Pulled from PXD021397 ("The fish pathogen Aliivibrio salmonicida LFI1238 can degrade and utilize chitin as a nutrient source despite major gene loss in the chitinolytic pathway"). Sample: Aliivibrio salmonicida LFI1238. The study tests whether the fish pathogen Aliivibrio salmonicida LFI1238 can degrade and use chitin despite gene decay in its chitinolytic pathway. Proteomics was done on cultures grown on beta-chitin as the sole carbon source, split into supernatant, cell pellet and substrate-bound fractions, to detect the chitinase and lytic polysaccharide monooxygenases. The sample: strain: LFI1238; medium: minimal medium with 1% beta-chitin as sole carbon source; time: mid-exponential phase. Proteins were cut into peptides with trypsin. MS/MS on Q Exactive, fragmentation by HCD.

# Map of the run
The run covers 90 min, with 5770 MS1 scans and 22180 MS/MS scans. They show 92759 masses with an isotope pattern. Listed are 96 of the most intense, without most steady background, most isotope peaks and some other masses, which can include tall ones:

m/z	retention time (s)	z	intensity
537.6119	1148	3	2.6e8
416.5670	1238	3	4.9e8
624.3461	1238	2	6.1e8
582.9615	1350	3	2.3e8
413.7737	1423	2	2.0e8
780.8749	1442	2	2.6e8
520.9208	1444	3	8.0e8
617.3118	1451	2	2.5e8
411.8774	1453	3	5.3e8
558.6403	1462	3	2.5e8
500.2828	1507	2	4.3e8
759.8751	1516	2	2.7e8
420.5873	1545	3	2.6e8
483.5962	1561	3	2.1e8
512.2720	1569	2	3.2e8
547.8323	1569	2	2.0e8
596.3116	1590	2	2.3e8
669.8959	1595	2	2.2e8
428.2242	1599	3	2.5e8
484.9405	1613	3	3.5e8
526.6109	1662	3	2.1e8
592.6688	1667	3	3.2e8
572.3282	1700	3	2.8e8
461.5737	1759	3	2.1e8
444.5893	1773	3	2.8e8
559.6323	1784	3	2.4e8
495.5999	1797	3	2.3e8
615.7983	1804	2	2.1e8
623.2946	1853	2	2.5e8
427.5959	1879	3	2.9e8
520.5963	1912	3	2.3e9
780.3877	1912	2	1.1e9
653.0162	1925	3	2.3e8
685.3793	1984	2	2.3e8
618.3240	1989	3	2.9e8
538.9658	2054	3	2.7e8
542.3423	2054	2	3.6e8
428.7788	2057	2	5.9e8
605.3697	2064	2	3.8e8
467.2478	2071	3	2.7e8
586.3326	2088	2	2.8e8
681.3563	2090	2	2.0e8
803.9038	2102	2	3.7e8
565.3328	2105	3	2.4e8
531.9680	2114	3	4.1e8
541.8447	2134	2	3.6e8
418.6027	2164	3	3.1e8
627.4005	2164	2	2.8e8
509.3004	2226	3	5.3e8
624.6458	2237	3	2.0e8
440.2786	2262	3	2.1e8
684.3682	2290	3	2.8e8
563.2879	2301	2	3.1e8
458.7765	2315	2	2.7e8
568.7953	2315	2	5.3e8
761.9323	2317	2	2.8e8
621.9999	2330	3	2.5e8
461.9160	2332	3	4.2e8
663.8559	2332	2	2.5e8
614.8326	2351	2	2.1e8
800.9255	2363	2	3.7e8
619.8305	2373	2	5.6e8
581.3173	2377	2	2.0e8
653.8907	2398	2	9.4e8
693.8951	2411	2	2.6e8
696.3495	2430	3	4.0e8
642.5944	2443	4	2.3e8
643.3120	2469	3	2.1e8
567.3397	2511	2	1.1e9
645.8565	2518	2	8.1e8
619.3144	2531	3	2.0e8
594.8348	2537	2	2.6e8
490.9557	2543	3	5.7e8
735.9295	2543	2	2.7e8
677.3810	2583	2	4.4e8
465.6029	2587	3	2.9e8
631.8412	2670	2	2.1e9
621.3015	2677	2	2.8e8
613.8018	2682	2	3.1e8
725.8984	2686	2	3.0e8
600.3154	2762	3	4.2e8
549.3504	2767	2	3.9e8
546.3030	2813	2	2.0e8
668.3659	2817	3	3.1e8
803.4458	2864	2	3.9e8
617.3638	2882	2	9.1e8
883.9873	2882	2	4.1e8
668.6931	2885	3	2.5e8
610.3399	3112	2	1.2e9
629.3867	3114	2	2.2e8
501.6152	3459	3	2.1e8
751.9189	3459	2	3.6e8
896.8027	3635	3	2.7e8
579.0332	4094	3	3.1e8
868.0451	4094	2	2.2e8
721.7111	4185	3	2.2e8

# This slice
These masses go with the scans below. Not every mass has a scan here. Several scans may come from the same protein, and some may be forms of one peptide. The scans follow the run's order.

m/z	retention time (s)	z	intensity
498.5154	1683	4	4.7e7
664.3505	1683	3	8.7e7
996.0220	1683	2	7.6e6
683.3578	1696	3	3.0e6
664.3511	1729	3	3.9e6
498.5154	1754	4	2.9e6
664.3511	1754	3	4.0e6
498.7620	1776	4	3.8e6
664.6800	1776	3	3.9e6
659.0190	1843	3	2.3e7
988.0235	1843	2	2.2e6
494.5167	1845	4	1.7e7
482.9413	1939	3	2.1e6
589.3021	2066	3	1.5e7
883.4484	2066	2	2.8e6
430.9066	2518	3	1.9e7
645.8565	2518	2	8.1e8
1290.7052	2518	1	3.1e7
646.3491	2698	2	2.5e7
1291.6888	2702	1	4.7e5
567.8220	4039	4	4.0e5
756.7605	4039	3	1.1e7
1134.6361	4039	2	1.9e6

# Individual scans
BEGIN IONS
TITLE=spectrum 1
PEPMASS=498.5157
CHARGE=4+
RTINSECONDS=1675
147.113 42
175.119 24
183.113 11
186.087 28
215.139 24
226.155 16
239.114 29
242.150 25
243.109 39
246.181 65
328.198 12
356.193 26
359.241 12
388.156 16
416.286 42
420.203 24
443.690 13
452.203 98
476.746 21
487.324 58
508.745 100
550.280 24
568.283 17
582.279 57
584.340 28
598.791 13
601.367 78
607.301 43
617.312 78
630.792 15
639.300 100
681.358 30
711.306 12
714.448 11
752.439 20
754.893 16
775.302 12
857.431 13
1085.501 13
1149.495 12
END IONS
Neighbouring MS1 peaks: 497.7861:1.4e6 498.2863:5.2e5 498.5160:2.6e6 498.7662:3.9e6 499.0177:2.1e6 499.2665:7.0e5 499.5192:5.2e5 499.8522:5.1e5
Peptide: KPGM[+15.9949]DRSDLFNINAGIVK (0.99)
Source protein: Malate dehydrogenase (mdh, B6EL39)
What each peak is:
y1 +K 147.113
y2 +V 246.181
y4 +GI 416.286
y5 +A 487.324
y6 +N 601.367
y7 +I 714.448
b2 +KP 226.155
b8^2 452.203
b9^2 +L 508.745
b10^2 +F 582.279
b11^2 +N 639.300
y6-NH3 584.340
b8-NH3^2 443.690
b11-NH3^2 630.792
int(NA) 186.087
int(AGI) 242.150
int(NAG) 243.109
int(INAG) 356.193

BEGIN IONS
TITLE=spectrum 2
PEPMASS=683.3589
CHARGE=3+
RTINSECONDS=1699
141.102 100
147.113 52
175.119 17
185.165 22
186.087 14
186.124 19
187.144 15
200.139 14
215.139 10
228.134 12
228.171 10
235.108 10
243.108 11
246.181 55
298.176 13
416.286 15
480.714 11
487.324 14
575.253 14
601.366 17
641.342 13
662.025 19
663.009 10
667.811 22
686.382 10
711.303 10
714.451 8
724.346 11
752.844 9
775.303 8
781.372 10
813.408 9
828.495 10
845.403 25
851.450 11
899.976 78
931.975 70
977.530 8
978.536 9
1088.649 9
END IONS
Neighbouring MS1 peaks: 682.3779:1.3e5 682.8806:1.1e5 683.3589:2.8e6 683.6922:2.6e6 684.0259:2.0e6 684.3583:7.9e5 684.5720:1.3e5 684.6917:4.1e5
Relative to scan 1, the neutral mass is about 57.02 Da heavier. The peaks in common include that scan's y1, y2, y4, y5, y6 and y7. Moved by the same mass, divided by the ion's charge: that scan's b8^2 to 480.714, b11^2 to 667.811.
Peptide: [+57.0215]-KPGM[+15.9949]DRSDLFNINAGIVK (0.70); or K[+57.0215]PGM[+15.9949]DRSDLFNINAGIVK (0.15); or other (0.15)
The site of the modification is ambiguous.
Source protein: Malate dehydrogenase (mdh, B6EL39)
What each peak is, assuming the first:
y1 +K 147.113
y2 +V 246.181
y4 +GI 416.286
y5 +A 487.324
y6 +N 601.366
y7 +I 714.451
y8 +N 828.495
y10 +LF 1088.649
y17^2 931.975
b1 +[+57.0215]-K 186.124
b8^2 480.714
b11^2 +LFN 667.811
b12^2 +I 724.346
b13^2 +N 781.372
y2-H2O 228.171
y17-CH4SO^2 899.976
p-CH4SO^3 662.025
int(NA) 186.087
int(NI-CO) 200.139
int(NI) 228.134
int(NAG) 243.108

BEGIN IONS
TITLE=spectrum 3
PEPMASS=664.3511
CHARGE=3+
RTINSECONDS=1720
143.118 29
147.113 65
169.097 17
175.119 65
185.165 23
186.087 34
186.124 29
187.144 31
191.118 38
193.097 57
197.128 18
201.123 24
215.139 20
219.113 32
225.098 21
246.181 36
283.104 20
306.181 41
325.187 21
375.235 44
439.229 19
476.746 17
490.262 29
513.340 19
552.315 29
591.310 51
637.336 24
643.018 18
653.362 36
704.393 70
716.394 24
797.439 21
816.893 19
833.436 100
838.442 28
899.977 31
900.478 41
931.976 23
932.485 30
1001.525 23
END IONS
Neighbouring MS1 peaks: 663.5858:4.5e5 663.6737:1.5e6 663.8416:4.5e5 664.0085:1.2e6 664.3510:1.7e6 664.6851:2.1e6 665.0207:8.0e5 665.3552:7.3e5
Peptide: KPGM[+15.9949]DRSDLFNINAGIVK (0.60); or other (0.40)
Source protein: Malate dehydrogenase (mdh, B6EL39), if the peptide is right
What each peak is:
y1 +K 147.113
y2 +V 246.181
y17^2 931.976
b15^2 816.893
y12-NH3^2 637.336
y17-CH4SO^2 899.977
p-CH4SO^3 643.018
y17-CH4SO^2+i 900.478
y17^2+i 932.485

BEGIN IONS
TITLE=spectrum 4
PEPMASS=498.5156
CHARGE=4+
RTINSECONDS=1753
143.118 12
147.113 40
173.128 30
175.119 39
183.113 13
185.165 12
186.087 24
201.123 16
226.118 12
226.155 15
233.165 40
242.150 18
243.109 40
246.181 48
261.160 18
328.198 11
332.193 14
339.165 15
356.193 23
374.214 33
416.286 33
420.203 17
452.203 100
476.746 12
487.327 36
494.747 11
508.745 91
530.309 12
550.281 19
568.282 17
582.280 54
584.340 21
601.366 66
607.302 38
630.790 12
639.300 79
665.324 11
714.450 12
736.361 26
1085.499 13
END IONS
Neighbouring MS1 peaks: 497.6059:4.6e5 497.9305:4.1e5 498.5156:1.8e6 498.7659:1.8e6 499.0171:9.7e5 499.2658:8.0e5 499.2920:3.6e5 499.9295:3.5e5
The same precursor as scan 1. Recurring here: scan 1's b10^2, b11^2, y1, y2, y4, y5, y6 and y7.
Peptide: KPGM[+15.9949]DRSDLFNINAGIVK (0.99)
Source protein: Malate dehydrogenase (mdh, B6EL39)
What each peak is:
y1 +K 147.113
y2 +V 246.181
y4 +GI 416.286
y5 +A 487.327
y6 +N 601.366
y7 +I 714.450
b2 +KP 226.155
b8^2 452.203
b9^2 +L 508.745
b10^2 +F 582.280
b11^2 +N 639.300
y6-NH3 584.340
b11-NH3^2 630.790
int(NA) 186.087
int(LF-CO) 233.165
int(AGI) 242.150
int(NAG) 243.109
int(LF) 261.160
int(INAG) 356.193

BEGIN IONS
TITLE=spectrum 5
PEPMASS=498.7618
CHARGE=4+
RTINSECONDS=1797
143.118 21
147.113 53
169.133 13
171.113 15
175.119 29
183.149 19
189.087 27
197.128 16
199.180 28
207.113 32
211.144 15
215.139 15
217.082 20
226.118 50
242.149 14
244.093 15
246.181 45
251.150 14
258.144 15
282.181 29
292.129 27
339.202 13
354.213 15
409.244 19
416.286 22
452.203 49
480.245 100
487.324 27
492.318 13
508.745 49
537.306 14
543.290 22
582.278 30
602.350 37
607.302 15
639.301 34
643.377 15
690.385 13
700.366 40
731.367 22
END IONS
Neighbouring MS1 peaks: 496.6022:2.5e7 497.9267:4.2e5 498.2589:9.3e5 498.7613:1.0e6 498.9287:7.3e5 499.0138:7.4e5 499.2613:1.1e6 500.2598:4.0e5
Relative to scan 1, this peptide measures about 0.98 Da heavier. Shared peaks include that scan's b8^2, b9^2, b10^2, b11^2, y1, y2, y4 and y5. Moved by the same mass: that scan's y6 to 602.350.
Peptide: KPGM[+15.9949]DRSDLFNIN[+0.9840]AGIVK (0.90); or KP[+15.9949]GMDRSDLFNIN[+0.9840]AGIVK (0.10)
The site of the modification is ambiguous.
Source protein: Malate dehydrogenase (mdh, B6EL39)
What each peak is, assuming the first:
y1 +K 147.113
y2 +V 246.181
y4 +GI 416.286
y5 +A 487.324
y6 +N[+0.9840] 602.350
b8^2 452.203
b9^2 +L 508.745
b10^2 +F 582.278
b11^2 +N 639.301
int(AGI) 242.149
int(N[+0.9840]AG) 244.093

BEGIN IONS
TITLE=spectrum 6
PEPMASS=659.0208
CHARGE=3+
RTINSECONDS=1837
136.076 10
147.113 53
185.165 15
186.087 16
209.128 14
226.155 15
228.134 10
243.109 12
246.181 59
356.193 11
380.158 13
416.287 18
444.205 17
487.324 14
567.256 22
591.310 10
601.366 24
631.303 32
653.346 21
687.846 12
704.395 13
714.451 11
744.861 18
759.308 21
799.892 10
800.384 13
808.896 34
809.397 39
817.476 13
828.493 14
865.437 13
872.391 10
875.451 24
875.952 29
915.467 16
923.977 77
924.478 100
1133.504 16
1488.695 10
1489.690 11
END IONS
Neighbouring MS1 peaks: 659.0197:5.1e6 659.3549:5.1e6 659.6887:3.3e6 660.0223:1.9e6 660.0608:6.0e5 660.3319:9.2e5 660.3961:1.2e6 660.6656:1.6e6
Compared with scan 4, this peptide measures about 15.99 Da lighter. Recurring here: scan 4's b2, y1, y2, y4, y5, y6 and y7. Moved by the same mass, divided by the ion's charge: that scan's b8^2 to 444.205, b11^2 to 631.303.
Peptide: KPGMDRSDLFNINAGIVK (0.99)
Source protein: Malate dehydrogenase (mdh, B6EL39)
What each peak is:
y1 +K 147.113
y2 +V 246.181
y4 +GI 416.287
y5 +A 487.324
y6 +N 601.366
y7 +I 714.451
y8 +N 828.493
y16^2 875.451
y17^2 +P 923.977
b2 +KP 226.155
b8^2 444.205
b11^2 +LFN 631.303
b12^2 +I 687.846
b13^2 +N 744.861
b15^2 +AG 808.896
b16^2 +I 865.437
y17-NH3^2 915.467
b2-NH3 209.128
b15-H2O^2 799.892
b15-NH3^2 800.384
p-NH3^3 653.346
int(NA) 186.087
int(NI) 228.134
int(NAG) 243.109
int(INAG) 356.193
b15^2+i 809.397
y16^2+i 875.952
y17^2+i 924.478

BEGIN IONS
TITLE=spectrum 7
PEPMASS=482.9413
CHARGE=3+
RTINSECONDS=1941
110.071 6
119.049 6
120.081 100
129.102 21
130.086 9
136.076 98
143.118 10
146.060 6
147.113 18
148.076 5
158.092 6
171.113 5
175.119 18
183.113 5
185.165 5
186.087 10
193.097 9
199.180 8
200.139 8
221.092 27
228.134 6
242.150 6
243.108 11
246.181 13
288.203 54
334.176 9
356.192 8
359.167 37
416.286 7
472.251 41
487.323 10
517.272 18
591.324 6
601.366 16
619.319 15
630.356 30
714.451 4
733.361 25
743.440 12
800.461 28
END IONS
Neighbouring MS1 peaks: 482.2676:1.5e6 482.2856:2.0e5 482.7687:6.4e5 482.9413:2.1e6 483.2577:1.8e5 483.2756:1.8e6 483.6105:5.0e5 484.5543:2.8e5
Against scan 6, the neutral mass is about 528.24 Da lighter. Recurring here: that scan's y1, y2, y4, y5, y6 and y7.
Peptide: RSDLFNINAGIVK (0.99)
Source protein: Malate dehydrogenase (mdh, B6EL39)
What each peak is:
y1 +K 147.113
y2 +V 246.181
y4 +GI 416.286
y5 +A 487.323
y6 +N 601.366
y7 +I 714.451
b3 +RSD 359.167
b4 +L 472.251
b5 +F 619.319
b6 +N 733.361
y1-H2O 129.102
y1-NH3 130.086
a5 591.324
int(GI-CO) 143.118
int(NA-CO) 158.092
int(GI) 171.113
int(NA) 186.087
int(NI-CO) 200.139
int(NI) 228.134
int(AGI) 242.150
int(NAG) 243.108
int(INAG) 356.192
imm. F 120.081

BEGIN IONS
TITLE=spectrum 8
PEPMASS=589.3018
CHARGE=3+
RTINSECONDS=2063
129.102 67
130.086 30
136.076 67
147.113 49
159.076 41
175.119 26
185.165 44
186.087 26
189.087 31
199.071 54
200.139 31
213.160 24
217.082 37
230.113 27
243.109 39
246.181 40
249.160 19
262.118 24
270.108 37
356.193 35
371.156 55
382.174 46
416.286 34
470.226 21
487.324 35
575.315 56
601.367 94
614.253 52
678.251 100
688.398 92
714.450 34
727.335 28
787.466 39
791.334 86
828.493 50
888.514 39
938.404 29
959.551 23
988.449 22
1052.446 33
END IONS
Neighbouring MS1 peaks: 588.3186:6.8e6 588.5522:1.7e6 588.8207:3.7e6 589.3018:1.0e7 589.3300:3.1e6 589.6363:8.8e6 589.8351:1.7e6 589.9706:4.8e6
Against scan 4, the neutral mass is about 225.15 Da lighter. Shared peaks include scan 4's y1, y2, y4, y5, y6 and y7.
Peptide: GM[+15.9949]DRSDLFNINAGIVK (0.99)
Source protein: Malate dehydrogenase (mdh, B6EL39)
What each peak is:
y1 +K 147.113
y2 +V 246.181
y4 +GI 416.286
y5 +A 487.324
y6 +N 601.367
y7 +I 714.450
y8 +N 828.493
b6 678.251
b7 +L 791.334
b8 +F 938.404
b9 +N 1052.446
y1-H2O 129.102
y1-NH3 130.086
b6-CH4SO 614.253
b7-CH4SO 727.335
b9-CH4SO 988.449
int(NAG) 243.109
int(INAG) 356.193

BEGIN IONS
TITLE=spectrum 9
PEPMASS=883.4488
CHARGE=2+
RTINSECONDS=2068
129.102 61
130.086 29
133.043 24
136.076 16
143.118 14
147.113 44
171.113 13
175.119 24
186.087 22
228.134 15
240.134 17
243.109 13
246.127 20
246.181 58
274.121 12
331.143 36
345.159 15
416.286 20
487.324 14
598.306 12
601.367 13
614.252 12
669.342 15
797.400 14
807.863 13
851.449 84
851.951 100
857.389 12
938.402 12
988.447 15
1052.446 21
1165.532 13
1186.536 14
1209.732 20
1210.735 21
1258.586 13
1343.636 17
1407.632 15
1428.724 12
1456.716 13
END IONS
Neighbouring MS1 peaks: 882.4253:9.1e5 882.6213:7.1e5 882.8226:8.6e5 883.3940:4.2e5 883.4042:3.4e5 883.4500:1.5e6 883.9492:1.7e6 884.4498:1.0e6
Same neutral mass as scan 8, in a different charge state and at about the same time. Shared peaks include that scan's b8, b9, y1, y2, y4, y5 and y6.
Peptide: GM[+15.9949]DRSDLFNINAGIVK (0.99)
Source protein: Malate dehydrogenase (mdh, B6EL39)
What each peak is:
y1 +K 147.113
y2 +V 246.181
y4 +GI 416.286
y5 +A 487.324
y6 +N 601.367
b8 938.402
b9 +N 1052.446
b10 +I 1165.532
b13 +NAG 1407.632
y1-H2O 129.102
y1-NH3 130.086
b6-CH4SO 614.252
b9-CH4SO 988.447
b13-CH4SO 1343.636
b14-CH4SO 1456.716
p-CH4SO^2 851.449
int(NAG) 243.109
p-CH4SO^2+i 851.951

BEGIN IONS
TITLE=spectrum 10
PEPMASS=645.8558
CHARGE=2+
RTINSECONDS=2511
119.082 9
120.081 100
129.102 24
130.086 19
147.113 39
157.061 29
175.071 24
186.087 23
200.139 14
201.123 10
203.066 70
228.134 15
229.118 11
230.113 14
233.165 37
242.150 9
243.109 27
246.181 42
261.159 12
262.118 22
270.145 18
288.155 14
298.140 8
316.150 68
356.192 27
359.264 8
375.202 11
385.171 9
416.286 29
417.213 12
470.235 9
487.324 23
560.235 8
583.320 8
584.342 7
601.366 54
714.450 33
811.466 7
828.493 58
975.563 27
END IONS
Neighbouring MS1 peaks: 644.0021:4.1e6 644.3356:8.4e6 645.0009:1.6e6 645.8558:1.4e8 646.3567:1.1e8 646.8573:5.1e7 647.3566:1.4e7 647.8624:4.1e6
Against scan 7, the neutral mass is about 156.11 Da lighter. The peaks in common include that scan's y1, y2, y4, y5, y6 and y7. Moved by the same mass: scan 7's b3 to 203.066 (b2 here), b4 to 316.150 (b3 here).
Peptide: SDLFNINAGIVK (0.99)
Source protein: Malate dehydrogenase (mdh, B6EL39)
What each peak is:
y1 +K 147.113
y2 +V 246.181
y3 +I 359.264
y4 +G 416.286
y5 +A 487.324
y6 +N 601.366
y7 +I 714.450
y8 +N 828.493
y9 +F 975.563
b2 +SD 203.066
b3 +L 316.150
y1-H2O 129.102
y1-NH3 130.086
y6-NH3 584.342
y8-NH3 811.466
b3-H2O 298.140
b5-NH3 560.235
a2 175.071
a3 288.155
int(NA) 186.087
int(NI-CO) 200.139
int(DL-CO) 201.123
int(NI) 228.134
int(DL) 229.118
int(LF-CO) 233.165
int(AGI) 242.150
int(NAG) 243.109
int(LF) 261.159
int(FN) 262.118
int(INAG) 356.192
int(LFN) 375.202
imm. F 120.081

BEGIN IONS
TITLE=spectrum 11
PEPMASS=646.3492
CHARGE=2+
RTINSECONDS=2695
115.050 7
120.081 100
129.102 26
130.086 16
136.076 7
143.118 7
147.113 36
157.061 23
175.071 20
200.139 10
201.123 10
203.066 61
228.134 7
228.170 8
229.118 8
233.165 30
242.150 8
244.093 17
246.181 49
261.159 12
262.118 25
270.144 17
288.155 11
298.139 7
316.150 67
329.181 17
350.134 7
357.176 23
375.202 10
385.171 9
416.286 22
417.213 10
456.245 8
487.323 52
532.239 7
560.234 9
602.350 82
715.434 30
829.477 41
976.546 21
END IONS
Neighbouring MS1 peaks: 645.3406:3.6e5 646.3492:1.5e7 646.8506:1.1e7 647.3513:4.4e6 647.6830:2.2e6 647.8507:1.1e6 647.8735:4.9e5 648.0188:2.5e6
Compared with scan 10, the neutral mass is about 0.99 Da heavier. Recurring here: scan 10's b2, b3, y1, y2, y4 and y5. Shifted by that mass: scan 10's y6 to 602.350, y7 to 715.434, y8 to 829.477, y9 to 976.546.
Peptide: SDLFNIN[+0.9840]AGIVK (0.99)
Source protein: Malate dehydrogenase (mdh, B6EL39)
What each peak is:
y1 +K 147.113
y2 +V 246.181
y4 +GI 416.286
y5 +A 487.323
y6 +N[+0.9840] 602.350
y7 +I 715.434
y8 +N 829.477
y9 +F 976.546
b2 +SD 203.066
b3 +L 316.150
y1-H2O 129.102
y1-NH3 130.086
y2-H2O 228.170
b3-H2O 298.139
b5-NH3 560.234
a2 175.071
a3 288.155
int(NI-CO) 200.139
int(DL-CO) 201.123
int(NI) 228.134
int(DL) 229.118
int(LF-CO) 233.165
int(AGI) 242.150
int(N[+0.9840]AG) 244.093
int(LF) 261.159
int(FN) 262.118
int(IN[+0.9840]AG) 357.176
int(LFN) 375.202
imm. F 120.081

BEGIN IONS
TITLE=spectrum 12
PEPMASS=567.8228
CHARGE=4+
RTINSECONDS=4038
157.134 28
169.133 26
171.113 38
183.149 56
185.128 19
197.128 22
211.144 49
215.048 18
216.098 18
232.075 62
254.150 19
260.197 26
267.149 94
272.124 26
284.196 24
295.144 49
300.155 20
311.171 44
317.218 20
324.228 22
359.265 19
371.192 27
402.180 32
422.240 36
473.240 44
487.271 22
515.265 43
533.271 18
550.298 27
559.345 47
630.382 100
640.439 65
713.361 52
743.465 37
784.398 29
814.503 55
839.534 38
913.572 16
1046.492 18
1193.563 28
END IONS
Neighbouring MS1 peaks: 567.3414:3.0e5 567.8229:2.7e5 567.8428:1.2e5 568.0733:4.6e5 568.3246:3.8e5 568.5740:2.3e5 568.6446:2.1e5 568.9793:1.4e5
Peptide: AC[+57.0215]IGIITNPVNTTVAIAAEVLK (0.90)
Source protein: Malate dehydrogenase (mdh, B6EL39)
What each peak is:
y2 +LK 260.197
y3 +V 359.265
y5 +AE 559.345
y6 +A 630.382
y7 +I 743.465
y8 +A 814.503
y9 +V 913.572
b2 +AC[+57.0215] 232.075
b4 +IG 402.180
b5 +I 515.265
a5 487.271
int(AAE) 272.124
int(IGI) 284.196
int(AEV) 300.155
int(NPV) 311.171
int(AAEV) 371.192

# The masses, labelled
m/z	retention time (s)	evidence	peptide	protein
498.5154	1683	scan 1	KPGM[+15.9949]DRSDLFNINAGIVK	mdh
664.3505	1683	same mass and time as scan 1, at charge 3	KPGM[+15.9949]DRSDLFNINAGIVK	mdh
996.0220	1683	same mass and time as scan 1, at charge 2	KPGM[+15.9949]DRSDLFNINAGIVK	mdh
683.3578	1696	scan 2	[+57.0215]-KPGM[+15.9949]DRSDLFNINAGIVK (site uncertain)	mdh
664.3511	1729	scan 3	KPGM[+15.9949]DRSDLFNINAGIVK (uncertain)	mdh, if the peptide is right
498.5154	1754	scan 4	KPGM[+15.9949]DRSDLFNINAGIVK	mdh
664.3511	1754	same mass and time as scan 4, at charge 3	KPGM[+15.9949]DRSDLFNINAGIVK	mdh
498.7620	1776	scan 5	KPGM[+15.9949]DRSDLFNIN[+0.9840]AGIVK (site uncertain)	mdh
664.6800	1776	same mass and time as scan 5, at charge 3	KPGM[+15.9949]DRSDLFNIN[+0.9840]AGIVK (site uncertain)	mdh
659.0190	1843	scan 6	KPGMDRSDLFNINAGIVK	mdh
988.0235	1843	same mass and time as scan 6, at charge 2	KPGMDRSDLFNINAGIVK	mdh
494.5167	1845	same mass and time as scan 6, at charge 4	KPGMDRSDLFNINAGIVK	mdh
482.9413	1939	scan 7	RSDLFNINAGIVK	mdh
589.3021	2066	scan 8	GM[+15.9949]DRSDLFNINAGIVK	mdh
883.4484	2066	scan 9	GM[+15.9949]DRSDLFNINAGIVK	mdh
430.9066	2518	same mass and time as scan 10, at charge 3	SDLFNINAGIVK	mdh
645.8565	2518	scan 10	SDLFNINAGIVK	mdh
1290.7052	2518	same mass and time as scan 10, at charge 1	SDLFNINAGIVK	mdh
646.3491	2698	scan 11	SDLFNIN[+0.9840]AGIVK	mdh
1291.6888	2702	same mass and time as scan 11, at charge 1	SDLFNIN[+0.9840]AGIVK	mdh
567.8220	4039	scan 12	AC[+57.0215]IGIITNPVNTTVAIAAEVLK	mdh
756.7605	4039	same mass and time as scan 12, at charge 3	AC[+57.0215]IGIITNPVNTTVAIAAEVLK	mdh
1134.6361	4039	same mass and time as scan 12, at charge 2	AC[+57.0215]IGIITNPVNTTVAIAAEVLK	mdh

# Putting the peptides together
- Scans 1, 2, 4, 5, 6, 7, 8, 9, 10, 11 and 12: 5 peptides of Malate dehydrogenase (mdh, B6EL39). These scans cover residues 82-99 and 112-133 of its 311 residues. Scan 3 may belong here too.